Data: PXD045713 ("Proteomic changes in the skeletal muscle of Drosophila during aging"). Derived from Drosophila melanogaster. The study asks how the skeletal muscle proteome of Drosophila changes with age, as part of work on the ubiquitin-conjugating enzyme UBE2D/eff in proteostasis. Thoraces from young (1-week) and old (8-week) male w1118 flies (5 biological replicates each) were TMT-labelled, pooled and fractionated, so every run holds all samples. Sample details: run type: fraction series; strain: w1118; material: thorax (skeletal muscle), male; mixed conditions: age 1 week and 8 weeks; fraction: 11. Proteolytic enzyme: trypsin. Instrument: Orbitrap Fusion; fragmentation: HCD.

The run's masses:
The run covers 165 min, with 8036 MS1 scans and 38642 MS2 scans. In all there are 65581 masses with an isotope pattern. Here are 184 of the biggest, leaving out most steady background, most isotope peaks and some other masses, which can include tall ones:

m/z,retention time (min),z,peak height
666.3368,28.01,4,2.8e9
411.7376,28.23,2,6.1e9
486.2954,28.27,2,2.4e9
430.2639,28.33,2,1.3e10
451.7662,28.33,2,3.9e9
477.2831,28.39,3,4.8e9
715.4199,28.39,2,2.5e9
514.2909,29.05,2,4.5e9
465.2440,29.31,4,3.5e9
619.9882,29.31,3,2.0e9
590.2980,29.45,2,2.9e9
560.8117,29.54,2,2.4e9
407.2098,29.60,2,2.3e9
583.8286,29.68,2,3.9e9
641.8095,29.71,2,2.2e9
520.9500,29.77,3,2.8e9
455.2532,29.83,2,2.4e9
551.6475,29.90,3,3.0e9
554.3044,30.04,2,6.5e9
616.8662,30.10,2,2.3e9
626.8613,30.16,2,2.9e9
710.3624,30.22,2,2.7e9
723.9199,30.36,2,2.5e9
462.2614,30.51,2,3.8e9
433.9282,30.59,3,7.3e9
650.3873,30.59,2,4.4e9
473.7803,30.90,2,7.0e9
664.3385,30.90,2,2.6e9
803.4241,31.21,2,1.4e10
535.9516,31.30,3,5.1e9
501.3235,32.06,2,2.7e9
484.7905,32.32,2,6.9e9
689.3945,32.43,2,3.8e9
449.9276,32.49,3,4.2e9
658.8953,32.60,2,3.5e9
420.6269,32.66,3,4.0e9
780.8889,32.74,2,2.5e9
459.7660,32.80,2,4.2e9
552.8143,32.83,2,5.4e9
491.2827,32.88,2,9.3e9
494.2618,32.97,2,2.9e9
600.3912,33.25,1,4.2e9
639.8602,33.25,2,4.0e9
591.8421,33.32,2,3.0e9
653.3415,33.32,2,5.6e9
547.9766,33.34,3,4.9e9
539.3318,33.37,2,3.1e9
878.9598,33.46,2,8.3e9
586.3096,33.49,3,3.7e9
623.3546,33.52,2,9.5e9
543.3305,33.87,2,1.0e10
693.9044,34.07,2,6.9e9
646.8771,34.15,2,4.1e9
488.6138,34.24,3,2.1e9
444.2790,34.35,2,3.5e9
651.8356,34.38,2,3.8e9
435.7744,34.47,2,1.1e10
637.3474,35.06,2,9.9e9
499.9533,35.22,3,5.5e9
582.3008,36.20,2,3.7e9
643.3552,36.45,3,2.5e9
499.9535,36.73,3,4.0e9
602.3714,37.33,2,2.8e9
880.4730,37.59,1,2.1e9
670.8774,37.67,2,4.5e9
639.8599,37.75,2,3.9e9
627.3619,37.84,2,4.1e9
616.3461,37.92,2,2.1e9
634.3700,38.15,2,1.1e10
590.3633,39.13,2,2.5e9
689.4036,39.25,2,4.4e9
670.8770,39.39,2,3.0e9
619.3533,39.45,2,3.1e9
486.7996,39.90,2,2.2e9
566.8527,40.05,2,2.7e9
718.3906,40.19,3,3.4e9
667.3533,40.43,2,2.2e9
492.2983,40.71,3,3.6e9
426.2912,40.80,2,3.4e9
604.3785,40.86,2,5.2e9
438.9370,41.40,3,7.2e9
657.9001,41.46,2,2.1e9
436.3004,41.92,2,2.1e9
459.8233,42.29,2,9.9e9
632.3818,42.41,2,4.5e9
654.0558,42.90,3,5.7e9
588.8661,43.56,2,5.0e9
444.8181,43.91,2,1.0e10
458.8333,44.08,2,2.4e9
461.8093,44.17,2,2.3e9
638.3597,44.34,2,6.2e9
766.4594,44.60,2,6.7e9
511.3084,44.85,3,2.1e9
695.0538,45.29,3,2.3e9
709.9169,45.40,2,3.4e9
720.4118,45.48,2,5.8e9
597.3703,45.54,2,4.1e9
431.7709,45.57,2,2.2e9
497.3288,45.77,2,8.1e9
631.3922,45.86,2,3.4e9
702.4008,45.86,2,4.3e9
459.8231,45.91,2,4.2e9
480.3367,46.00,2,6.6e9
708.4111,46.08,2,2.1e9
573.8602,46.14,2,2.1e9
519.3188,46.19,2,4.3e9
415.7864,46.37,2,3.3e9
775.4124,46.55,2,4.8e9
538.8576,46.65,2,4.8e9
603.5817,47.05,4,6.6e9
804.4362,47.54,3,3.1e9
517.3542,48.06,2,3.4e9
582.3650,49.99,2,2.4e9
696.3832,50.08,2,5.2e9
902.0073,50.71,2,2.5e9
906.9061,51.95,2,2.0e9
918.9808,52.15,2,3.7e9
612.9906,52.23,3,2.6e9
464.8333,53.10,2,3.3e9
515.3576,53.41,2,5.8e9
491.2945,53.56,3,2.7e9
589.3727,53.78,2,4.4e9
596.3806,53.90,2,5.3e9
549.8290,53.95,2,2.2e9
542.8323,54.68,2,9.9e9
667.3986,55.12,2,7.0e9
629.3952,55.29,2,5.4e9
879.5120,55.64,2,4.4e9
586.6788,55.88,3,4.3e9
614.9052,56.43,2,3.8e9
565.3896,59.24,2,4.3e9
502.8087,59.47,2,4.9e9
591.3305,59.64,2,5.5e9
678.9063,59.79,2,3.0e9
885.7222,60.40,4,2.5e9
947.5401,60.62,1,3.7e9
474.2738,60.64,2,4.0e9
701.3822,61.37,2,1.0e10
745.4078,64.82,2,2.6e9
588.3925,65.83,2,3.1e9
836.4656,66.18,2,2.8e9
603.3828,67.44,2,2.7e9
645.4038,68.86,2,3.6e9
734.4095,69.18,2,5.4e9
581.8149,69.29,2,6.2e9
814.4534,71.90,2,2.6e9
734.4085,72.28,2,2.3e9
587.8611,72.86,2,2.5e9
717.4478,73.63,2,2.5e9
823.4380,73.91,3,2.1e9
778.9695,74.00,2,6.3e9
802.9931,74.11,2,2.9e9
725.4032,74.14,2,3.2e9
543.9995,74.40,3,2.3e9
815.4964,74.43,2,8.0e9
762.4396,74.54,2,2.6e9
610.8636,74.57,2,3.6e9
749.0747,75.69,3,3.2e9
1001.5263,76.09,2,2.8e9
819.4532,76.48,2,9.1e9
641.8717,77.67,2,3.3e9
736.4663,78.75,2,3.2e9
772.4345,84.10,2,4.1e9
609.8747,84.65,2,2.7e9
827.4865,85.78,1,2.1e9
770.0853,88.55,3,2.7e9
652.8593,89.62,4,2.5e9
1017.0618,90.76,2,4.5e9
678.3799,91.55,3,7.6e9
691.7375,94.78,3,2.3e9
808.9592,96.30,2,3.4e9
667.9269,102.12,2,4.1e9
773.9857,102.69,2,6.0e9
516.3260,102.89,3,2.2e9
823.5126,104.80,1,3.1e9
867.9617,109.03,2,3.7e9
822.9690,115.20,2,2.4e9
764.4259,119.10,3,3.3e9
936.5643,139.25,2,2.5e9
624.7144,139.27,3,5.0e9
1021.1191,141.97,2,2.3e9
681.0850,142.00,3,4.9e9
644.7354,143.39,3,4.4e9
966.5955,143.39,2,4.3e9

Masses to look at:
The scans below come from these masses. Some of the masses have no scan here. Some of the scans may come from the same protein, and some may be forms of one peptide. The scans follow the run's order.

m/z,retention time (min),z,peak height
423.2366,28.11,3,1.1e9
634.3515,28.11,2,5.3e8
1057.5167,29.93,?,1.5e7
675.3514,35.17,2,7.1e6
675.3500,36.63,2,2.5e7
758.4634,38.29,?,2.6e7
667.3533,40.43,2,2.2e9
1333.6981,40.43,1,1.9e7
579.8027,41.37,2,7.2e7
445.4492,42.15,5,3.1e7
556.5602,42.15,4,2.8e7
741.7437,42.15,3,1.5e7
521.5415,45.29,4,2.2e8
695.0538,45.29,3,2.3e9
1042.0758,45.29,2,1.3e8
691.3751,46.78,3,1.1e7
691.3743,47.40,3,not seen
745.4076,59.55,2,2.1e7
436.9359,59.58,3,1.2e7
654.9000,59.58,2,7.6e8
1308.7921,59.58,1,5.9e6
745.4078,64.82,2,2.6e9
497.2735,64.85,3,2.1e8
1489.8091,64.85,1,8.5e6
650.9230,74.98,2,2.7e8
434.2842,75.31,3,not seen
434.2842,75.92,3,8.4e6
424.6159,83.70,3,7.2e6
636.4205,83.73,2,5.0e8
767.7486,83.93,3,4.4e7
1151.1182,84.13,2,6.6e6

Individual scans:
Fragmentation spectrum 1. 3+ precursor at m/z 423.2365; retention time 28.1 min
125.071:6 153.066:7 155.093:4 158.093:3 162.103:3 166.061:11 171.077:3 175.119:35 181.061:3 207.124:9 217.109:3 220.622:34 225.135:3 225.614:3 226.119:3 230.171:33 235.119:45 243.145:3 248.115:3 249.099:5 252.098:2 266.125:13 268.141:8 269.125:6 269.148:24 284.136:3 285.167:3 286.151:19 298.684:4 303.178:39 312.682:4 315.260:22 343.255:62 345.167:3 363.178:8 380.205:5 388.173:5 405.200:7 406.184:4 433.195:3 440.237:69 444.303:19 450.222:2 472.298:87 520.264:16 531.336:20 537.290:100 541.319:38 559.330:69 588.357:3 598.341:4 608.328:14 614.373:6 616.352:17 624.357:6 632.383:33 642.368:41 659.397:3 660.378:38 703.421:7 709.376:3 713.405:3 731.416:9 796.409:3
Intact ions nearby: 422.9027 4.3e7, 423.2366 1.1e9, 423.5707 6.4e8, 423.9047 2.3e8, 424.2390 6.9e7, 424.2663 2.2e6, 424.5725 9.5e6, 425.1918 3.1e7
Assignments: 175.119 y(1), 303.178 y(2), 440.237 y(3), 220.622 y(3)++, 537.290 y(4), 269.148 y(4)++, 608.328 y(5), 709.376 y(6), 796.409 y(7), 343.255 b(1), 472.298 b(2), 559.330 b(3), 660.378 b(4), 731.416 b(5), 158.093 y(1)-NH3, 285.167 y(2)-H2O, 286.151 y(2)-NH3, 520.264 y(4)-NH3, 541.319 b(3)-H2O, 642.368 b(4)-H2O, 713.405 b(5)-H2O, 315.260 a(1), 444.303 a(2), 531.336 a(3), 632.383 a(4), 703.421 a(5), 207.124 internal-PH-CO, 235.119 internal-PH, 266.125 internal-HQ, 363.178 internal-PHQ, 230.171 intact tag
Interpretation: (tmt)-LESTAPHQR
Confidence: secure, 99%
From: Titin (sls, Q9I7U4)

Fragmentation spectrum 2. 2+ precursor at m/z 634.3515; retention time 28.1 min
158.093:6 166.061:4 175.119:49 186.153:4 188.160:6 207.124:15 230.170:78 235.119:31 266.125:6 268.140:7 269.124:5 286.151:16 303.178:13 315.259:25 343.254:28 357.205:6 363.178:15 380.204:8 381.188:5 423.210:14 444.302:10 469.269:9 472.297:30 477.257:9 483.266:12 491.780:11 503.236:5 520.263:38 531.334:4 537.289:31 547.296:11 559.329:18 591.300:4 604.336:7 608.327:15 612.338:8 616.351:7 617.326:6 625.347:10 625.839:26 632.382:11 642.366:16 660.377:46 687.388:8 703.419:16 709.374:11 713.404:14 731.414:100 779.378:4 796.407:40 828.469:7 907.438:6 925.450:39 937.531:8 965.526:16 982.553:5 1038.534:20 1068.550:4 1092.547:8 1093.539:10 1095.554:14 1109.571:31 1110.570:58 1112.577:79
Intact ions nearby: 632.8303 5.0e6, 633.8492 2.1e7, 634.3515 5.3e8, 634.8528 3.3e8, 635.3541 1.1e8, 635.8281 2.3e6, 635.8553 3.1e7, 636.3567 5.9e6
Same neutral mass as scan 1, in a different charge state and at about the same time. Recurring here: scan 1's b(4), b(5), y(1), y(2), y(4), y(5), y(6) and y(7).
Assignments: 175.119 y(1), 303.178 y(2), 537.289 y(4), 608.327 y(5), 709.374 y(6), 796.407 y(7), 925.450 y(8), 343.254 b(1), 472.297 b(2), 559.329 b(3), 660.377 b(4), 731.414 b(5), 828.469 b(6), 965.526 b(7), 483.266 b(7)++, 547.296 b(8)++, 158.093 y(1)-NH3, 286.151 y(2)-NH3, 423.210 y(3)-NH3, 520.263 y(4)-NH3, 591.300 y(5)-NH3, 779.378 y(7)-NH3, 907.438 y(8)-H2O, 642.366 b(4)-H2O, 713.404 b(5)-H2O, 315.259 a(1), 444.302 a(2), 531.334 a(3), 632.382 a(4), 703.419 a(5), 937.531 a(7), 625.347 precursor-H2O++, 625.839 precursor-NH3++, 207.124 internal-PH-CO, 235.119 internal-PH, 266.125 internal-HQ, 363.178 internal-PHQ, 230.170 intact tag
Interpretation: (tmt)-LESTAPHQR
Confidence: secure, 99%
From: Titin (sls, Q9I7U4)

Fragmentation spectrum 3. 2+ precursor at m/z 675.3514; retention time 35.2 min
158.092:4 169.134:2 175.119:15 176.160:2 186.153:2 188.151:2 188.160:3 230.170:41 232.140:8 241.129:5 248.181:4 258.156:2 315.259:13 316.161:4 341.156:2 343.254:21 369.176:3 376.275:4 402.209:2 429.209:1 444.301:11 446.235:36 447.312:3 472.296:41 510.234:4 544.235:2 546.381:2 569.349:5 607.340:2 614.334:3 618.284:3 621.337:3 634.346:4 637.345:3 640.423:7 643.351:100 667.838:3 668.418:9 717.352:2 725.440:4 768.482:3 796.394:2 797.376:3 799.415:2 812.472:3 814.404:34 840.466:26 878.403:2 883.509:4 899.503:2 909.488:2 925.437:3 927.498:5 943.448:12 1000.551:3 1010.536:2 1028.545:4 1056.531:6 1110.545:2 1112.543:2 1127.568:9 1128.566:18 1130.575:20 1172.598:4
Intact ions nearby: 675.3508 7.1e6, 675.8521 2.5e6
Assignments: 175.119 y(1), 510.234 y(4), 878.403 y(8), 343.254 b(1), 472.296 b(2), 569.349 b(3), 668.418 b(4), 725.440 b(5), 840.466 b(6), 927.498 b(7), 1028.545 b(8), 158.092 y(1)-NH3, 258.156 y(2)-CH4SO, 446.235 y(4)-CH4SO, 618.284 y(6)-CH4SO, 717.352 y(7)-CH4SO, 814.404 y(8)-CH4SO, 943.448 y(9)-CH4SO, 909.488 b(7)-H2O, 1010.536 b(8)-H2O, 315.259 a(1), 444.301 a(2), 640.423 a(4), 812.472 a(6), 899.503 a(7), 1000.551 a(8), 643.351 precursor-CH4SO++, 369.176 internal-PVGD, 230.170 intact tag
Interpretation: (tmt)-LEPVGDSTM(ox)R
Confidence: secure, 99%
From: Titin (sls, Q9I7U4)

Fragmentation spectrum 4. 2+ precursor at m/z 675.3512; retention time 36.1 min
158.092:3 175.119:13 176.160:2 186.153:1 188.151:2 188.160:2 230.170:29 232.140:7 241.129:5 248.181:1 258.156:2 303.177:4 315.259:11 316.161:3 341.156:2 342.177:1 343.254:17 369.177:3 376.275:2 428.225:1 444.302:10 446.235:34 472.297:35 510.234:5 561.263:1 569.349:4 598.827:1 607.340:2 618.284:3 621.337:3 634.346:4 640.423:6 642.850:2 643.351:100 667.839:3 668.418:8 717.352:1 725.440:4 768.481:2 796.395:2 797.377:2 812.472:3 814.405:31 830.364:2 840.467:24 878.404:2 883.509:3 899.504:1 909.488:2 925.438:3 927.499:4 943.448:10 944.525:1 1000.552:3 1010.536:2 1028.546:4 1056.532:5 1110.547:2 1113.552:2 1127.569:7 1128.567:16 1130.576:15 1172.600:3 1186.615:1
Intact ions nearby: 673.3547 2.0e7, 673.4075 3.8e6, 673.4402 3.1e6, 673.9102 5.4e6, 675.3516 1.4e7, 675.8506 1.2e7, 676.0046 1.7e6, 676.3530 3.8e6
The same precursor as scan 3. Recurring here: scan 3's b(4), b(5), b(6), b(7), b(8), y(1), y(4) and y(8).
Assignments: 175.119 y(1), 510.234 y(4), 878.404 y(8), 343.254 b(1), 472.297 b(2), 569.349 b(3), 668.418 b(4), 725.440 b(5), 840.467 b(6), 927.499 b(7), 1028.546 b(8), 158.092 y(1)-NH3, 258.156 y(2)-CH4SO, 446.235 y(4)-CH4SO, 561.263 y(5)-CH4SO, 618.284 y(6)-CH4SO, 717.352 y(7)-CH4SO, 814.405 y(8)-CH4SO, 943.448 y(9)-CH4SO, 909.488 b(7)-H2O, 1010.536 b(8)-H2O, 315.259 a(1), 444.302 a(2), 640.423 a(4), 812.472 a(6), 899.504 a(7), 1000.552 a(8), 643.351 precursor-CH4SO++, 369.177 internal-PVGD, 230.170 intact tag
Interpretation: (tmt)-LEPVGDSTM(ox)R
Confidence: secure, 99%
From: Titin (sls, Q9I7U4)

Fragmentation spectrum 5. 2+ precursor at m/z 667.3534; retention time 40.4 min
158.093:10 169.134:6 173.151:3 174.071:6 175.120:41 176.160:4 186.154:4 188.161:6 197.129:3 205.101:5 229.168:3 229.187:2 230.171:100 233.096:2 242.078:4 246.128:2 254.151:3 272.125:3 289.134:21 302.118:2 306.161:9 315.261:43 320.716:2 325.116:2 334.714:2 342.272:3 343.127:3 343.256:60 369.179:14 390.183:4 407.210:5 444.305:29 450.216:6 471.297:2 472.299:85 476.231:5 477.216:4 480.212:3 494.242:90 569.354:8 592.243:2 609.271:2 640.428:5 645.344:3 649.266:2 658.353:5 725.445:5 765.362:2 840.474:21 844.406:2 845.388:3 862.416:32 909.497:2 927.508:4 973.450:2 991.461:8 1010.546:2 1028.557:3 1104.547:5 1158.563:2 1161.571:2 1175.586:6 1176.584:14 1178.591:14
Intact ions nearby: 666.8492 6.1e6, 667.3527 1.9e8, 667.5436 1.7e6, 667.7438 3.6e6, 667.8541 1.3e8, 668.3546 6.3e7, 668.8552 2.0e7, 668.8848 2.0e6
Compared with scan 4, this peptide measures about 16.00 Da lighter. The peaks in common include scan 4's b(1), b(2), b(3), b(5), b(6), b(7), b(8) and y(1). Shifted by that mass: that scan's y(4) to 494.242, y(8) to 862.416.
Assignments: 175.120 y(1), 306.161 y(2), 407.210 y(3), 494.242 y(4), 609.271 y(5), 765.362 y(7), 862.416 y(8), 991.461 y(9), 343.256 b(1), 472.299 b(2), 569.354 b(3), 725.445 b(5), 840.474 b(6), 927.508 b(7), 1028.557 b(8), 158.093 y(1)-NH3, 289.134 y(2)-NH3, 390.183 y(3)-NH3, 476.231 y(4)-H2O, 477.216 y(4)-NH3, 592.243 y(5)-NH3, 649.266 y(6)-NH3, 844.406 y(8)-H2O, 845.388 y(8)-NH3, 973.450 y(9)-H2O, 909.497 b(7)-H2O, 1010.546 b(8)-H2O, 315.261 a(1), 444.305 a(2), 658.353 precursor-H2O++, 169.134 internal-PV-CO, 197.129 internal-PV, 205.101 internal-TM-CO, 233.096 internal-TM, 254.151 internal-PVG, 272.125 internal-VGD, 369.179 internal-PVGD, 230.171 intact tag
Interpretation: (tmt)-LEPVGDSTMR
Confidence: secure, 99%
From: Titin (sls, Q9I7U4)

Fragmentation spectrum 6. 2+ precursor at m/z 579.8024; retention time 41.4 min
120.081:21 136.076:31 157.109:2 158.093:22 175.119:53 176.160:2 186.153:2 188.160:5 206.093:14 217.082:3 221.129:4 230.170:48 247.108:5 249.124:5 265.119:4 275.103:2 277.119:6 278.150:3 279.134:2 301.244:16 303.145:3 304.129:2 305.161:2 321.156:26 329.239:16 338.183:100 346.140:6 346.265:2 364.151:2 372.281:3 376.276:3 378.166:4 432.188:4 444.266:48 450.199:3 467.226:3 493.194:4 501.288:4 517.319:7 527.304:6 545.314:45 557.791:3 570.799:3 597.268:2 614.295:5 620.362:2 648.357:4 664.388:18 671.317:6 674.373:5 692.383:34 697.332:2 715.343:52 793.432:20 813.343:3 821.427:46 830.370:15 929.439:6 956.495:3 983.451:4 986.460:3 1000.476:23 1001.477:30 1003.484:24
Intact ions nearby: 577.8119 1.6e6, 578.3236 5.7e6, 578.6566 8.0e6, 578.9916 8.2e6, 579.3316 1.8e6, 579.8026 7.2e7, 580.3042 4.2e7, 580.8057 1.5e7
Assignments: 175.119 y(1), 338.183 y(2), 467.226 y(3), 614.295 y(4), 715.343 y(5), 830.370 y(6), 329.239 b(1), 444.266 b(2), 545.314 b(3), 692.383 b(4), 821.427 b(5), 157.109 y(1)-H2O, 158.093 y(1)-NH3, 321.156 y(2)-NH3, 450.199 y(3)-NH3, 597.268 y(4)-NH3, 697.332 y(5)-H2O, 813.343 y(6)-NH3, 527.304 b(3)-H2O, 674.373 b(4)-H2O, 301.244 a(1), 517.319 a(3), 664.388 a(4), 793.432 a(5), 570.799 precursor-H2O++, 217.082 internal-DT, 221.129 internal-TF-CO, 249.124 internal-TF, 277.119 internal-FE, 346.140 internal-DTF-H2O, 364.151 internal-DTF, 378.166 internal-TFE, 493.194 internal-DTFE, 120.081 imm. F, 136.076 imm. Y, 230.170 intact tag
Interpretation: (tmt)-VDTFEYR
Confidence: secure, 99%
From: Titin (sls, Q9I7U4)

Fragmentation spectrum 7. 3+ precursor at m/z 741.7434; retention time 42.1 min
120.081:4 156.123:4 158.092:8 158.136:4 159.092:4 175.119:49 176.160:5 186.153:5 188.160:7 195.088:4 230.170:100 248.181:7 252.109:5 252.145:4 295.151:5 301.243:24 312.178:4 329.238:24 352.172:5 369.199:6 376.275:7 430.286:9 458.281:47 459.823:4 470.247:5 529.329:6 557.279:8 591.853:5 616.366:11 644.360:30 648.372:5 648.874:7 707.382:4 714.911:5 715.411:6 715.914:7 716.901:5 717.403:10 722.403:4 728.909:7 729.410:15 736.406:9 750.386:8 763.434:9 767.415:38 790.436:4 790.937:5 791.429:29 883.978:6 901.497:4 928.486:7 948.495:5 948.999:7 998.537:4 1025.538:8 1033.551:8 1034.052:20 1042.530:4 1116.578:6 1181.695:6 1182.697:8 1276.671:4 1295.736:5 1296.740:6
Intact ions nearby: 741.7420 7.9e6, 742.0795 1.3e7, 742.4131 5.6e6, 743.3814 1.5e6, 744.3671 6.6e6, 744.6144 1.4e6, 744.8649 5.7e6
Assignments: 175.119 y(1), 312.178 y(2), 369.199 y(3), 470.247 y(4), 557.279 y(5), 767.415 y(7), 1181.695 y(9), 1295.736 y(10), 648.372 y(10)++, 716.901 y(11)++, 790.436 y(12)++, 329.238 b(1), 458.281 b(2), 644.360 b(3), 791.429 b(4), 928.486 b(5), 1042.530 b(6), 728.909 b(8)++, 158.092 y(1)-NH3, 295.151 y(2)-NH3, 352.172 y(3)-NH3, 750.386 y(7)-NH3, 301.243 a(1), 430.286 a(2), 616.366 a(3), 763.434 a(4), 195.088 internal-GH, 252.109 internal-HN, 529.329 internal-NGK(tmt), 120.081 imm. F, 159.092 imm. W, 230.170 intact tag, 648.874 y(10)++ M+1, 790.937 y(12)++ M+1, 1182.697 y(9) M+1, 1296.740 y(10) M+1
Interpretation: (tmt)-VEWFHNGK(tmt)PLSTGHR
Confidence: secure, 99%
From: Titin (sls, Q9I7U4)

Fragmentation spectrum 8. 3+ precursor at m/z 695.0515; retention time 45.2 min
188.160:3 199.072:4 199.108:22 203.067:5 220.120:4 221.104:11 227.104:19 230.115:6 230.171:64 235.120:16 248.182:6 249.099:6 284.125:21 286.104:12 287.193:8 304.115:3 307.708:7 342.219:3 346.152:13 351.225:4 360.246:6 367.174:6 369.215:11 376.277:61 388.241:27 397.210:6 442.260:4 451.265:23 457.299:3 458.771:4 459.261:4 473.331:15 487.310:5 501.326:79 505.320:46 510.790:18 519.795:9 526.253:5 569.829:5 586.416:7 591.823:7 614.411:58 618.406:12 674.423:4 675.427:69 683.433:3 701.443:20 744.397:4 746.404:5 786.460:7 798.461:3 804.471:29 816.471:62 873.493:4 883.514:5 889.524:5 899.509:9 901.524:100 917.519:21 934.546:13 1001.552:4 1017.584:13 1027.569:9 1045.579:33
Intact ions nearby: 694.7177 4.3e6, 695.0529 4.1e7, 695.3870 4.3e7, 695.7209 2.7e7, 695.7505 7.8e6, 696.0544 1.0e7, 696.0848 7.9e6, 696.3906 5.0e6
Assignments: 376.277 y(1), 505.320 y(2), 618.406 y(3), 675.427 y(4), 804.471 y(5), 901.524 y(6), 451.265 y(6)++, 519.795 y(7)++, 287.193 b(1), 388.241 b(2), 501.326 b(3), 614.411 b(4), 701.443 b(5), 816.471 b(6), 917.519 b(7), 1045.579 b(8), 591.823 b(9)++, 487.310 y(2)-H2O, 786.460 y(5)-H2O, 883.514 y(6)-H2O, 442.260 y(6)-H2O++, 510.790 y(7)-H2O++, 683.433 b(5)-H2O, 798.461 b(6)-H2O, 899.509 b(7)-H2O, 1027.569 b(8)-H2O, 360.246 a(2), 473.331 a(3), 586.416 a(4), 889.524 a(7), 1017.584 a(8), 199.108 internal-PE-CO, 203.067 internal-SD, 227.104 internal-PE, 230.115 internal-TQ, 235.120 internal-HP, 284.125 internal-PEG, 286.104 internal-SDT-H2O, 304.115 internal-SDT, 367.174 internal-TQH, 397.210 internal-PEGL, 526.253 internal-PEGLE, 230.171 intact tag
Interpretation: (tmt)-GTIISDTQHPEGLEK(tmt)
Confidence: secure, 99%
From: Titin (sls, Q9I7U4)

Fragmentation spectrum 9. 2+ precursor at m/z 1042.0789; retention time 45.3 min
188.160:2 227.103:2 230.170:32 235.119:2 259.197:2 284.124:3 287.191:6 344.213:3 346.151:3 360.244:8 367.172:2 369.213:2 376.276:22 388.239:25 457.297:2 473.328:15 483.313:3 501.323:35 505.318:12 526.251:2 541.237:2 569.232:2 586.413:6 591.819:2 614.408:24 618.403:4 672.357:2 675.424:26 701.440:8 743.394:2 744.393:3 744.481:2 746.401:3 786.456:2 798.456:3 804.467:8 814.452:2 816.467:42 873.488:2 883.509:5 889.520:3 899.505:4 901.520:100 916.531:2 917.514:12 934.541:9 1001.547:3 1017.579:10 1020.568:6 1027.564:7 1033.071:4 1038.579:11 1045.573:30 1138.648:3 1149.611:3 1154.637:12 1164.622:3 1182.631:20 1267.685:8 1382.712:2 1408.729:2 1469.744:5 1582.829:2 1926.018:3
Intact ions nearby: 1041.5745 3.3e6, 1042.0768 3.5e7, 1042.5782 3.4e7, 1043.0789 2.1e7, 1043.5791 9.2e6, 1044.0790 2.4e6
Same neutral mass as scan 8, in a different charge state and at about the same time. Recurring here: scan 8's b(8), b(9)++, y(1), y(2), y(3), y(4), y(5) and y(6).
Assignments: 376.276 y(1), 505.318 y(2), 618.403 y(3), 675.424 y(4), 804.467 y(5), 901.520 y(6), 1038.579 y(7), 1267.685 y(9), 1382.712 y(10), 1469.744 y(11), 1582.829 y(12), 287.191 b(1), 388.239 b(2), 501.323 b(3), 614.408 b(4), 701.440 b(5), 816.467 b(6), 917.514 b(7), 1045.573 b(8), 1182.631 b(9), 591.819 b(9)++, 1408.729 b(11), 786.456 y(5)-H2O, 883.509 y(6)-H2O, 1020.568 y(7)-H2O, 1149.611 y(8)-NH3, 483.313 b(3)-H2O, 798.456 b(6)-H2O, 899.505 b(7)-H2O, 1027.564 b(8)-H2O, 1164.622 b(9)-H2O, 259.197 a(1), 360.244 a(2), 473.328 a(3), 586.413 a(4), 889.520 a(7), 1017.579 a(8), 1154.637 a(9), 1033.071 precursor-H2O++, 227.103 internal-PE, 235.119 internal-HP, 284.124 internal-PEG, 367.172 internal-TQH, 526.251 internal-PEGLE, 230.170 intact tag
Interpretation: (tmt)-GTIISDTQHPEGLEK(tmt)
Confidence: secure, 99%
From: Titin (sls, Q9I7U4)

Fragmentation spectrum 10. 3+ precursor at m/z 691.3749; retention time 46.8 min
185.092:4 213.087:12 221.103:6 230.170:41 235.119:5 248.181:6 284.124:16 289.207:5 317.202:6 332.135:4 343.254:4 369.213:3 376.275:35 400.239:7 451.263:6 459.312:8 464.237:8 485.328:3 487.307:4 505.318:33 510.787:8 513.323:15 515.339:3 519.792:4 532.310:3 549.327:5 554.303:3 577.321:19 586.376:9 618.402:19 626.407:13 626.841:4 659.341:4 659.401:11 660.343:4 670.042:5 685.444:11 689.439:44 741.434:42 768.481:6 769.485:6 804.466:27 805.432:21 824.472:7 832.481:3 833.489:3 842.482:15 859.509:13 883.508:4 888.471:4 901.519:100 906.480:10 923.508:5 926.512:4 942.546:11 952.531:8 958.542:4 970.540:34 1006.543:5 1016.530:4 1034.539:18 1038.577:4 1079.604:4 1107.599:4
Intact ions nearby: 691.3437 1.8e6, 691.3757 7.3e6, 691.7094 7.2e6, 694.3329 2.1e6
Assignments: 376.275 y(1), 505.318 y(2), 618.402 y(3), 689.439 y(4), 804.466 y(5), 901.519 y(6), 451.263 y(6)++, 1038.577 y(7), 519.792 y(7)++, 317.202 b(1), 464.237 b(2), 577.321 b(3), 805.432 b(5), 906.480 b(6), 1034.539 b(7), 487.307 y(2)-H2O, 883.508 y(6)-H2O, 510.787 y(7)-H2O++, 400.239 b(2)-CH4SO, 513.323 b(3)-CH4SO, 626.407 b(4)-CH4SO, 741.434 b(5)-CH4SO, 842.482 b(6)-CH4SO, 888.471 b(6)-H2O, 970.540 b(7)-CH4SO, 1016.530 b(7)-H2O, 1107.599 b(8)-CH4SO, 289.207 a(1), 549.327 a(3), 1006.543 a(7), 670.042 precursor-CH4SO+++, 185.092 internal-PD-CO, 213.087 internal-PD, 235.119 internal-HP, 284.124 internal-PDA, 230.170 intact tag
Interpretation: (tmt)-SM(ox)ILDTQHPDALEK(tmt)
Confidence: secure, 99%
From: Titin (sls, Q9I7U4)

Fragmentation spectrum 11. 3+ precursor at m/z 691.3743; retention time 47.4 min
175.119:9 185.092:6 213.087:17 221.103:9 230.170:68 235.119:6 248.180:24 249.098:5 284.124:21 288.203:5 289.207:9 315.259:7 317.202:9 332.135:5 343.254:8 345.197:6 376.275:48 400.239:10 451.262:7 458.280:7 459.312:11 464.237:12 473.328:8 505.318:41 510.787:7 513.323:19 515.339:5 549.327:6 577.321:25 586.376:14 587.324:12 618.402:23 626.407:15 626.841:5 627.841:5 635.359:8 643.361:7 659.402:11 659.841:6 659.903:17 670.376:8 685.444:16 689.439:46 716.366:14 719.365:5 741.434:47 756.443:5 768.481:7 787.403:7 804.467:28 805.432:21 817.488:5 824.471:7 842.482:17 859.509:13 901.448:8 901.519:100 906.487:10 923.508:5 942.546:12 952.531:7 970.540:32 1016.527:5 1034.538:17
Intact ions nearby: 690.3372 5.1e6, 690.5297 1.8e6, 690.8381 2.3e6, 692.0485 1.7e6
Same precursor as scan 10. The peaks in common include that scan's b(7), y(1), y(2), y(3), y(4), y(5), y(6) and y(6)++.
Assignments: 376.275 y(1), 505.318 y(2), 618.402 y(3), 689.439 y(4), 804.467 y(5), 901.519 y(6), 451.262 y(6)++, 317.202 b(1), 464.237 b(2), 577.321 b(3), 805.432 b(5), 906.487 b(6), 1034.538 b(7), 510.787 y(7)-H2O++, 400.239 b(2)-CH4SO, 513.323 b(3)-CH4SO, 626.407 b(4)-CH4SO, 741.434 b(5)-CH4SO, 842.482 b(6)-CH4SO, 970.540 b(7)-CH4SO, 1016.527 b(7)-H2O, 289.207 a(1), 549.327 a(3), 185.092 internal-PD-CO, 213.087 internal-PD, 235.119 internal-HP, 284.124 internal-PDA, 230.170 intact tag
Interpretation: (tmt)-SM(ox)ILDTQHPDALEK(tmt)
Confidence: secure, 99%
From: Titin (sls, Q9I7U4)

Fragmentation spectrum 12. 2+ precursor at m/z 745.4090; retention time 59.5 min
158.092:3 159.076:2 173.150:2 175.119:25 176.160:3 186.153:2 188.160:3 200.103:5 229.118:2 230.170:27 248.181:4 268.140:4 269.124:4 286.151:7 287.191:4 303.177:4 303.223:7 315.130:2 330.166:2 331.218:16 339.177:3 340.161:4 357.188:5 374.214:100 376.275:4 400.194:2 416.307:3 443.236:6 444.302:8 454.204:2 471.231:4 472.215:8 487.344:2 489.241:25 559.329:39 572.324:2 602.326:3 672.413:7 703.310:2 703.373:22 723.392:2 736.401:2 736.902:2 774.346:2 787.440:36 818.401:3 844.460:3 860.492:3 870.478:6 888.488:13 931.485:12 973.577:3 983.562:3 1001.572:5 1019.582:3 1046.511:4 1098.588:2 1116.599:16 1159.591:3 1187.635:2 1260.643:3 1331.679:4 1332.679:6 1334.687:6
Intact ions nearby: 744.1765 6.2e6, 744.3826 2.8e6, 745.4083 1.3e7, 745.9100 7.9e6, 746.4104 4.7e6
Assignments: 175.119 y(1), 303.177 y(2), 374.214 y(3), 489.241 y(4), 602.326 y(5), 703.373 y(6), 818.401 y(7), 931.485 y(8), 1046.511 y(9), 1159.591 y(10), 331.218 b(1), 444.302 b(2), 559.329 b(3), 672.413 b(4), 787.440 b(5), 888.488 b(6), 1001.572 b(7), 1116.599 b(8), 1187.635 b(9), 158.092 y(1)-NH3, 286.151 y(2)-NH3, 357.188 y(3)-NH3, 471.231 y(4)-H2O, 472.215 y(4)-NH3, 870.478 b(6)-H2O, 983.562 b(7)-H2O, 1098.588 b(8)-H2O, 303.223 a(1), 416.307 a(2), 860.492 a(6), 973.577 a(7), 736.401 precursor-H2O++, 200.103 internal-AQ, 229.118 internal-LD, 315.130 internal-DAQ, 330.166 internal-LDT, 230.170 intact tag, 736.902 precursor-H2O++ M+1
Interpretation: (tmt)-TLDLDTLDAQR
Confidence: secure, 99%
From: Titin (sls, Q9I7U4)

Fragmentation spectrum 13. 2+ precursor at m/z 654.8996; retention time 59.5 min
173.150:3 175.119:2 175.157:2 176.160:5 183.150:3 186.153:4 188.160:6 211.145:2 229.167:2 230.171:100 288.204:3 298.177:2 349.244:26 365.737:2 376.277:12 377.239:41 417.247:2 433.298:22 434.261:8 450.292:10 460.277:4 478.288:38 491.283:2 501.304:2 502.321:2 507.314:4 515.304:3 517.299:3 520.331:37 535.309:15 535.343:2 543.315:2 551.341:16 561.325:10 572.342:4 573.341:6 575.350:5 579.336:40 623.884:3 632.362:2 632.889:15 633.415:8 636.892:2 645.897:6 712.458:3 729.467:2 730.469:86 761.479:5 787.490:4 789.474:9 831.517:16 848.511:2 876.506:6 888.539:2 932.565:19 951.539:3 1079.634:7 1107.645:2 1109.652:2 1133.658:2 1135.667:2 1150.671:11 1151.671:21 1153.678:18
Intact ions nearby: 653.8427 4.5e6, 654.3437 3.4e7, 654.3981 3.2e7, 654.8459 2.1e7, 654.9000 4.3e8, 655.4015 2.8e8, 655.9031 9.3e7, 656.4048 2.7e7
Assignments: 376.277 y(1), 433.298 y(2), 520.331 y(3), 633.415 y(4), 730.469 y(5), 365.737 y(5)++, 831.517 y(6), 932.565 y(7), 377.239 b(1), 478.288 b(2), 579.336 b(3), 789.474 b(5), 876.506 b(6), 502.321 y(3)-H2O, 712.458 y(5)-H2O, 460.277 b(2)-H2O, 561.325 b(3)-H2O, 349.244 a(1), 450.292 a(2), 551.341 a(3), 761.479 a(5), 848.511 a(6), 645.897 precursor-H2O++, 183.150 internal-PL-CO, 211.145 internal-PL, 298.177 internal-PLS, 230.171 intact tag
Interpretation: (tmt)-FTTPLSGK(tmt)
Confidence: secure, 99%
From: a variant or close relative of Titin (sls, Q9I7U4)

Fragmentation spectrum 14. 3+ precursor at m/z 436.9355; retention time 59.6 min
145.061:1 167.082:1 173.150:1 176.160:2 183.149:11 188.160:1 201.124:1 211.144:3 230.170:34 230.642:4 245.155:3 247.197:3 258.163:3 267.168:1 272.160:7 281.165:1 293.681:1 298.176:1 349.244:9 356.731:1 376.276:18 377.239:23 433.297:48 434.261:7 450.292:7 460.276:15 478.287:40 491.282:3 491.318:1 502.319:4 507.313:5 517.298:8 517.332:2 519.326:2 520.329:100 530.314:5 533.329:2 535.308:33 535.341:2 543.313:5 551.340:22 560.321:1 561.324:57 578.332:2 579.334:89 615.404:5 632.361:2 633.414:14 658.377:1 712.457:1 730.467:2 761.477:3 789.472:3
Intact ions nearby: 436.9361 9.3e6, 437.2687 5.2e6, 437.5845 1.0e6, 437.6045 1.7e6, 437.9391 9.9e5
Same neutral mass as scan 13, at another charge and at about the same time. The peaks in common include scan 13's b(2), b(3), b(5), y(1), y(2), y(3), y(4) and y(5).
Assignments: 376.276 y(1), 433.297 y(2), 520.329 y(3), 633.414 y(4), 730.467 y(5), 377.239 b(1), 478.287 b(2), 579.334 b(3), 789.472 b(5), 502.319 y(3)-H2O, 615.404 y(4)-H2O, 712.457 y(5)-H2O, 356.731 y(5)-H2O++, 460.276 b(2)-H2O, 561.324 b(3)-H2O, 658.377 b(4)-H2O, 349.244 a(1), 450.292 a(2), 551.340 a(3), 761.477 a(5), 145.061 internal-SG, 183.149 internal-PL-CO, 201.124 internal-LS, 211.144 internal-PL, 298.176 internal-PLS, 230.170 intact tag
Interpretation: (tmt)-FTTPLSGK(tmt)
Confidence: secure, 99%
From: a variant or close relative of Titin (sls, Q9I7U4)

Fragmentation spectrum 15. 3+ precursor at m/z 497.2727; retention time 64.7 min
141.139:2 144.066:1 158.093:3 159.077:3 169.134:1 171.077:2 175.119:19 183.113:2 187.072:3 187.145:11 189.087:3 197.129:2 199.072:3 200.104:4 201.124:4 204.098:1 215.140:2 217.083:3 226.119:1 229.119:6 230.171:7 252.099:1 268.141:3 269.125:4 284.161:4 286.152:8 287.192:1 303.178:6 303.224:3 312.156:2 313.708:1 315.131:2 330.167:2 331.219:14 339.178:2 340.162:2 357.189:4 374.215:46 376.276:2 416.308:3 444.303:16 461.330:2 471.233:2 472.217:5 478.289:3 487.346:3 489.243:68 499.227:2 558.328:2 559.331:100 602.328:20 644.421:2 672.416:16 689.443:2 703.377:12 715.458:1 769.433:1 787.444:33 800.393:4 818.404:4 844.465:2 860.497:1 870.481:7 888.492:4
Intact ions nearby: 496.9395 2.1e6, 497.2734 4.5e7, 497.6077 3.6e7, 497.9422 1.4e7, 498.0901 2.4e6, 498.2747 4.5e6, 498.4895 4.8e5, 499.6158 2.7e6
Same neutral mass as scan 12, in a different charge state, but 5 min later. Recurring here: scan 12's b(6), y(1), y(2), y(3), y(4), y(5), y(6) and y(7).
Assignments: 175.119 y(1), 303.178 y(2), 374.215 y(3), 489.243 y(4), 602.328 y(5), 703.377 y(6), 818.404 y(7), 331.219 b(1), 444.303 b(2), 559.331 b(3), 672.416 b(4), 787.444 b(5), 888.492 b(6), 158.093 y(1)-NH3, 286.152 y(2)-NH3, 357.189 y(3)-NH3, 471.233 y(4)-H2O, 472.217 y(4)-NH3, 800.393 y(7)-H2O, 769.433 b(5)-H2O, 870.481 b(6)-H2O, 303.224 a(1), 416.308 a(2), 644.421 a(4), 860.497 a(6), 159.077 internal-DA-CO, 187.072 internal-DA, 187.145 internal-TL-CO, 189.087 internal-DT-CO, 197.129 internal-TL-H2O, 199.072 internal-DT-H2O, 200.104 internal-AQ, 201.124 internal-LD-CO, 215.140 internal-TL, 217.083 internal-DT, 229.119 internal-LD, 312.156 internal-LDT-H2O, 315.131 internal-DAQ, 330.167 internal-LDT, 230.171 intact tag
Interpretation: (tmt)-TLDLDTLDAQR
Confidence: secure, 99%
From: Titin (sls, Q9I7U4)

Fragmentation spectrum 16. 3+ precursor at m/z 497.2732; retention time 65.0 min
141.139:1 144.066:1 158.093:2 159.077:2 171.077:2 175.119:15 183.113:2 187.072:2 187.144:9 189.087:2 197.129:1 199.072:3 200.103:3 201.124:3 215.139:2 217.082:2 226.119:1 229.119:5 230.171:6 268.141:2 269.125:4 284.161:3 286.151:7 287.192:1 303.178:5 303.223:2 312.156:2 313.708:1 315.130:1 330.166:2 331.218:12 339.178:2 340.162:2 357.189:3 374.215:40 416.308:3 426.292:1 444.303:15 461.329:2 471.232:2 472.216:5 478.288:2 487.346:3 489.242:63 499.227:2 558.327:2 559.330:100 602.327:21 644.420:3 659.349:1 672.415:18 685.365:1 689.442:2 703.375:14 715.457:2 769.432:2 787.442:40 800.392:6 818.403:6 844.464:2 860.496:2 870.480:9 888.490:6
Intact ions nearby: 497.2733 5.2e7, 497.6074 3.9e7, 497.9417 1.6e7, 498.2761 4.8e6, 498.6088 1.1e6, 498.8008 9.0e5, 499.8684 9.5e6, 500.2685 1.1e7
The same precursor as scan 15 and at about the same time. The peaks in common include that scan's b(6), y(1), y(2), y(3), y(4), y(5), y(6) and y(7).
Assignments: 175.119 y(1), 303.178 y(2), 374.215 y(3), 489.242 y(4), 602.327 y(5), 703.375 y(6), 818.403 y(7), 331.218 b(1), 444.303 b(2), 559.330 b(3), 672.415 b(4), 787.442 b(5), 888.490 b(6), 158.093 y(1)-NH3, 286.151 y(2)-NH3, 357.189 y(3)-NH3, 471.232 y(4)-H2O, 472.216 y(4)-NH3, 685.365 y(6)-H2O, 800.392 y(7)-H2O, 426.292 b(2)-H2O, 769.432 b(5)-H2O, 870.480 b(6)-H2O, 303.223 a(1), 416.308 a(2), 644.420 a(4), 860.496 a(6), 159.077 internal-DA-CO, 187.072 internal-DA, 187.144 internal-TL-CO, 189.087 internal-DT-CO, 197.129 internal-TL-H2O, 199.072 internal-DT-H2O, 200.103 internal-AQ, 201.124 internal-LD-CO, 215.139 internal-TL, 217.082 internal-DT, 229.119 internal-LD, 312.156 internal-LDT-H2O, 315.130 internal-DAQ, 330.166 internal-LDT, 230.171 intact tag
Interpretation: (tmt)-TLDLDTLDAQR
Confidence: secure, 99%
From: Titin (sls, Q9I7U4)

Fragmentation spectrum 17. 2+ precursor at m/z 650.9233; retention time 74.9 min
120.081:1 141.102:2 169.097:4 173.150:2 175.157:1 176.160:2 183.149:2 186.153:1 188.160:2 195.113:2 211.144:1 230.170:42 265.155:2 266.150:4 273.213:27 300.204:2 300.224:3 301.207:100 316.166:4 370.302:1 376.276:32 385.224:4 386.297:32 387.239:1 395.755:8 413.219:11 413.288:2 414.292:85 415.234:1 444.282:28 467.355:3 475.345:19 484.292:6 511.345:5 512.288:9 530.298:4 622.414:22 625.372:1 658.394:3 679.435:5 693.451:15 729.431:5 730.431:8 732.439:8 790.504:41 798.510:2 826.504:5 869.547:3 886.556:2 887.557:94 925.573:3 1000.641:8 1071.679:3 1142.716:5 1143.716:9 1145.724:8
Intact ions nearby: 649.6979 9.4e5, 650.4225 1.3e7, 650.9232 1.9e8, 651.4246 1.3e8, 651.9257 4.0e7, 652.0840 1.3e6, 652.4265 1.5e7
Assignments: 376.276 y(1), 475.345 y(2), 622.414 y(3), 693.451 y(4), 790.504 y(5), 395.755 y(5)++, 887.557 y(6), 444.282 y(6)++, 1000.641 y(7), 301.207 b(1), 414.292 b(2), 511.345 b(3), 679.435 b(5), 826.504 b(6), 925.573 b(7), 387.239 y(5)-NH3++, 273.213 a(1), 386.297 a(2), 798.510 a(6), 141.102 internal-PA-CO, 169.097 internal-PA, 183.149 internal-LP-CO, 195.113 internal-PP, 211.144 internal-LP, 266.150 internal-PPA, 316.166 internal-PAF, 413.219 internal-PPAF, 415.234 internal-PAFV, 512.288 internal-PPAFV, 120.081 imm. F, 230.170 intact tag
Interpretation: (tmt)-ALPPAFVK(tmt)
Confidence: secure, 99%
From: Titin (sls, Q9I7U4)

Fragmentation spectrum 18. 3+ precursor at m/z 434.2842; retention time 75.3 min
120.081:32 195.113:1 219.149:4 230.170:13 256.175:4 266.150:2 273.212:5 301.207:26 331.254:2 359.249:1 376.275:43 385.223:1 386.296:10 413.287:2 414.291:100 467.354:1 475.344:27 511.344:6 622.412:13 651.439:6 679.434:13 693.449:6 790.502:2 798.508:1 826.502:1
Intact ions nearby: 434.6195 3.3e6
Same neutral mass as scan 17, in a different charge state and at about the same time. Shared peaks include that scan's b(3), b(5), b(6), y(1), y(2), y(3), y(4) and y(5).
Assignments: 376.275 y(1), 475.344 y(2), 622.412 y(3), 693.449 y(4), 790.502 y(5), 301.207 b(1), 414.291 b(2), 511.344 b(3), 679.434 b(5), 826.502 b(6), 359.249 y(1)-NH3, 273.212 a(1), 386.296 a(2), 651.439 a(5), 798.508 a(6), 195.113 internal-PP, 266.150 internal-PPA, 120.081 imm. F, 230.170 intact tag
Interpretation: (tmt)-ALPPAFVK(tmt)
Confidence: secure, 99%
From: Titin (sls, Q9I7U4)

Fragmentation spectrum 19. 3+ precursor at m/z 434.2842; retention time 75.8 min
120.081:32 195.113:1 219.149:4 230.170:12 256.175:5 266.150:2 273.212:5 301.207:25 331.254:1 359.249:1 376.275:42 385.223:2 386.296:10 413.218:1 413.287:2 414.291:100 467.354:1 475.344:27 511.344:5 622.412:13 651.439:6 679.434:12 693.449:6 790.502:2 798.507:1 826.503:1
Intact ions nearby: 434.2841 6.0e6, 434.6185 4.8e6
Same precursor as scan 18. Recurring here: scan 18's b(3), b(5), b(6), y(1), y(2), y(3), y(4) and y(5).
Assignments: 376.275 y(1), 475.344 y(2), 622.412 y(3), 693.449 y(4), 790.502 y(5), 301.207 b(1), 414.291 b(2), 511.344 b(3), 679.434 b(5), 826.503 b(6), 359.249 y(1)-NH3, 273.212 a(1), 386.296 a(2), 651.439 a(5), 798.507 a(6), 195.113 internal-PP, 266.150 internal-PPA, 413.218 internal-PPAF, 120.081 imm. F, 230.170 intact tag
Interpretation: (tmt)-ALPPAFVK(tmt)
Confidence: secure, 99%
From: Titin (sls, Q9I7U4)

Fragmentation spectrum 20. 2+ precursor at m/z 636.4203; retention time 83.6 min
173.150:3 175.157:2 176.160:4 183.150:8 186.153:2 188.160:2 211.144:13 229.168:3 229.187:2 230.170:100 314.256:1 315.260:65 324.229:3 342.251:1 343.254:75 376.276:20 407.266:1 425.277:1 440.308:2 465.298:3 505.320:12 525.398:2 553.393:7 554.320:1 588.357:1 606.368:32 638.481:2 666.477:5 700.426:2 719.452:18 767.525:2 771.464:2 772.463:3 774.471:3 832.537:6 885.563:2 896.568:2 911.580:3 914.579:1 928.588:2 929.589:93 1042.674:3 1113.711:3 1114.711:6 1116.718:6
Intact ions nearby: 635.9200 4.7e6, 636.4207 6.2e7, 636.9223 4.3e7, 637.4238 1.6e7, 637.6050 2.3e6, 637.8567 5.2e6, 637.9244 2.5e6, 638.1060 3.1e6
Assignments: 376.276 y(1), 505.320 y(2), 606.368 y(3), 719.452 y(4), 832.537 y(5), 929.589 y(6), 465.298 y(6)++, 343.254 b(1), 440.308 b(2), 553.393 b(3), 666.477 b(4), 767.525 b(5), 896.568 b(6), 588.357 y(3)-H2O, 911.580 y(6)-H2O, 315.260 a(1), 525.398 a(3), 638.481 a(4), 183.150 internal-PL-CO, 211.144 internal-PL, 324.229 internal-PLI, 425.277 internal-PLIT, 554.320 internal-PLITE, 230.170 intact tag
Interpretation: (tmt)-IPLITEK(tmt)
Confidence: secure, 99%
From: a variant or close relative of Titin (sls, Q9I7U4)

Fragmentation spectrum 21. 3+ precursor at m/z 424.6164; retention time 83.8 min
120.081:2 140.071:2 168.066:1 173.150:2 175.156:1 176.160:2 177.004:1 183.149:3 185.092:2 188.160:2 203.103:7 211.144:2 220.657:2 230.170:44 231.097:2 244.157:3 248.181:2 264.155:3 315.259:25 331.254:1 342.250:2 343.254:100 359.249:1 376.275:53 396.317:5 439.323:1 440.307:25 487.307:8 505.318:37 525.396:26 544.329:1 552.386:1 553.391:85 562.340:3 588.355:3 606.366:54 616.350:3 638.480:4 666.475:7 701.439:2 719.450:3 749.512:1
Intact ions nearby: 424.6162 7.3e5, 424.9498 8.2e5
Same neutral mass as scan 20, in a different charge state and at about the same time. Shared peaks include that scan's b(1), b(2), b(3), b(4), y(1), y(2), y(3) and y(4).
Assignments: 376.275 y(1), 505.318 y(2), 606.366 y(3), 719.450 y(4), 343.254 b(1), 440.307 b(2), 553.391 b(3), 666.475 b(4), 359.249 y(1)-NH3, 487.307 y(2)-H2O, 244.157 y(2)-H2O++, 588.355 y(3)-H2O, 701.439 y(4)-H2O, 749.512 b(5)-H2O, 315.259 a(1), 525.396 a(3), 638.480 a(4), 183.149 internal-PL-CO, 203.103 internal-TE-CO, 211.144 internal-PL, 231.097 internal-TE, 230.170 intact tag
Interpretation: (tmt)-IPLITEK(tmt)
Confidence: secure, 99%
From: a variant or close relative of Titin (sls, Q9I7U4)

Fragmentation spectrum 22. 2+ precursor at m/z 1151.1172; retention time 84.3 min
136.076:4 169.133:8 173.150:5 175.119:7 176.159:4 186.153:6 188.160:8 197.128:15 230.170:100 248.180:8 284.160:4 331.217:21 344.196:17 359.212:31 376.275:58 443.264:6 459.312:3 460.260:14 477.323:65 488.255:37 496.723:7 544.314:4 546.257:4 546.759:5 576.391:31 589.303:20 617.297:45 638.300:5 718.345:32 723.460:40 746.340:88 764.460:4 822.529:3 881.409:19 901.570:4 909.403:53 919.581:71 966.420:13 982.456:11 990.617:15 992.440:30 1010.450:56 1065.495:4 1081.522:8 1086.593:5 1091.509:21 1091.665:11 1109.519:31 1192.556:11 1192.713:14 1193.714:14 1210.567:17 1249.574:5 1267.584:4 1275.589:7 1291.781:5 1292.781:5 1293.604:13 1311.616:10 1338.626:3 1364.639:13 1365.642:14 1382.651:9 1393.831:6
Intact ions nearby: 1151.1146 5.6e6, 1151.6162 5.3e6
Assignments: 376.275 y(1), 477.323 y(2), 576.391 y(3), 723.460 y(4), 822.529 y(5), 919.581 y(6), 990.617 y(7), 1091.665 y(8), 1192.713 y(9), 1291.781 y(10), 359.212 b(1), 488.255 b(2), 617.297 b(3), 746.340 b(4), 909.403 b(5), 1010.450 b(6), 1109.519 b(7), 1210.567 b(8), 1311.616 b(9), 1382.651 b(10), 459.312 y(2)-H2O, 901.570 y(6)-H2O, 992.440 b(6)-H2O, 1091.509 b(7)-H2O, 1192.556 b(8)-H2O, 1293.604 b(9)-H2O, 1364.639 b(10)-H2O, 331.217 a(1), 460.260 a(2), 589.303 a(3), 718.345 a(4), 881.409 a(5), 982.456 a(6), 1081.522 a(7), 169.133 internal-PV-CO, 197.128 internal-PV, 344.196 internal-PVF, 443.264 internal-PVFV, 544.314 internal-PVFVT, 136.076 imm. Y, 230.170 intact tag, 1193.714 y(9) M+1, 1292.781 y(10) M+1, 1365.642 b(10)-H2O M+1
Interpretation: (tmt)-EEEEYTVTTAPVFVTK(tmt)
Confidence: secure, 99%
From: Titin (sls, Q9I7U4)

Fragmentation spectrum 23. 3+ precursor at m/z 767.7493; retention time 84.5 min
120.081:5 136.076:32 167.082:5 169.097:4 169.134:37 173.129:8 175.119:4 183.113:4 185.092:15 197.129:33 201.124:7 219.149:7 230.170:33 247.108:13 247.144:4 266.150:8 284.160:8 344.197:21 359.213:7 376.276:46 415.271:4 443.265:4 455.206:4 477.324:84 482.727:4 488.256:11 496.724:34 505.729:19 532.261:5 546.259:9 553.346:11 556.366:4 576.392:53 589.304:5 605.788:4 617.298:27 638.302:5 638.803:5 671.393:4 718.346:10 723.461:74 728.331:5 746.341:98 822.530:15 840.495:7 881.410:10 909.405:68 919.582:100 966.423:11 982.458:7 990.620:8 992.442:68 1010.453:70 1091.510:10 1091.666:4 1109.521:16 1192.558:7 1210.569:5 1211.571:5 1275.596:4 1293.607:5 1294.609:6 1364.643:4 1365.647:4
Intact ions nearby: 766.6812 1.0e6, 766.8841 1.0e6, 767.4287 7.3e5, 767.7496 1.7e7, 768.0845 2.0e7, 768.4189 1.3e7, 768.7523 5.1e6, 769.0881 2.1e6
Same neutral mass as scan 22, at another charge and at about the same time. The peaks in common include that scan's y(1), y(2), y(3), y(4), y(5), y(6), y(7) and y(8).
Assignments: 376.276 y(1), 477.324 y(2), 576.392 y(3), 723.461 y(4), 822.530 y(5), 919.582 y(6), 990.620 y(7), 1091.666 y(8), 359.213 b(1), 488.256 b(2), 617.298 b(3), 746.341 b(4), 909.405 b(5), 1010.453 b(6), 1109.521 b(7), 1210.569 b(8), 728.331 b(4)-H2O, 992.442 b(6)-H2O, 1091.510 b(7)-H2O, 1192.558 b(8)-H2O, 1293.607 b(9)-H2O, 1364.643 b(10)-H2O, 589.304 a(3), 718.346 a(4), 881.410 a(5), 982.458 a(6), 169.097 internal-AP, 169.134 internal-PV-CO, 173.129 internal-TV-CO, 183.113 internal-TV-H2O, 197.129 internal-PV, 201.124 internal-TV, 219.149 internal-VF-CO, 247.144 internal-VF, 344.197 internal-PVF, 443.265 internal-PVFV, 120.081 imm. F, 136.076 imm. Y, 230.170 intact tag, 1211.571 b(8) M+1, 1294.609 b(9)-H2O M+1, 1365.647 b(10)-H2O M+1
Interpretation: (tmt)-EEEEYTVTTAPVFVTK(tmt)
Confidence: secure, 99%
From: Titin (sls, Q9I7U4)

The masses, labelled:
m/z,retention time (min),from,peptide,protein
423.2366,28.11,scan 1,(tmt)-LESTAPHQR,sls
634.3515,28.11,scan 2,(tmt)-LESTAPHQR,sls
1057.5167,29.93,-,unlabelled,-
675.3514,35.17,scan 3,(tmt)-LEPVGDSTM(ox)R,sls
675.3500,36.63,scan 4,(tmt)-LEPVGDSTM(ox)R,sls
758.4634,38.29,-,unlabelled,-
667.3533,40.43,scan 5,(tmt)-LEPVGDSTMR,sls
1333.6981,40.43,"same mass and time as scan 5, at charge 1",(tmt)-LEPVGDSTMR,sls
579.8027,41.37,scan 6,(tmt)-VDTFEYR,sls
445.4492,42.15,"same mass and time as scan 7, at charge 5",(tmt)-VEWFHNGK(tmt)PLSTGHR,sls
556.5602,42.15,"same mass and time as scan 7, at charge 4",(tmt)-VEWFHNGK(tmt)PLSTGHR,sls
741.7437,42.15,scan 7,(tmt)-VEWFHNGK(tmt)PLSTGHR,sls
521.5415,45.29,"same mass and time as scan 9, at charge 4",(tmt)-GTIISDTQHPEGLEK(tmt),sls
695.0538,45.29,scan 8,(tmt)-GTIISDTQHPEGLEK(tmt),sls
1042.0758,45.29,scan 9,(tmt)-GTIISDTQHPEGLEK(tmt),sls
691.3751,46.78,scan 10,(tmt)-SM(ox)ILDTQHPDALEK(tmt),sls
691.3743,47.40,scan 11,(tmt)-SM(ox)ILDTQHPDALEK(tmt),sls
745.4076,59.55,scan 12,(tmt)-TLDLDTLDAQR,sls
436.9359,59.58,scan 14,(tmt)-FTTPLSGK(tmt),a variant or close relative of sls
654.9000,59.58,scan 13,(tmt)-FTTPLSGK(tmt),a variant or close relative of sls
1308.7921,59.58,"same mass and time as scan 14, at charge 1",(tmt)-FTTPLSGK(tmt),a variant or close relative of sls
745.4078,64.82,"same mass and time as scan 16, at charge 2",(tmt)-TLDLDTLDAQR,sls
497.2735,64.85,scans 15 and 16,(tmt)-TLDLDTLDAQR,sls
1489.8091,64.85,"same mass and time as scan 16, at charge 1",(tmt)-TLDLDTLDAQR,sls
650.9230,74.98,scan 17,(tmt)-ALPPAFVK(tmt),sls
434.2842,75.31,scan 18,(tmt)-ALPPAFVK(tmt),sls
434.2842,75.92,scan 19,(tmt)-ALPPAFVK(tmt),sls
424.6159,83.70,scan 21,(tmt)-IPLITEK(tmt),a variant or close relative of sls
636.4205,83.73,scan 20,(tmt)-IPLITEK(tmt),a variant or close relative of sls
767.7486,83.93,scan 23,(tmt)-EEEEYTVTTAPVFVTK(tmt),sls
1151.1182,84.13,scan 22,(tmt)-EEEEYTVTTAPVFVTK(tmt),sls

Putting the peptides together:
- Scans 1, 2, 3, 4, 5, 6, 7, 8, 9, 10, 11, 12, 13, 14, 15, 16, 17, 18, 19, 20, 21, 22 and 23: 11 peptides of Titin (sls, Q9I7U4) or of its close relatives.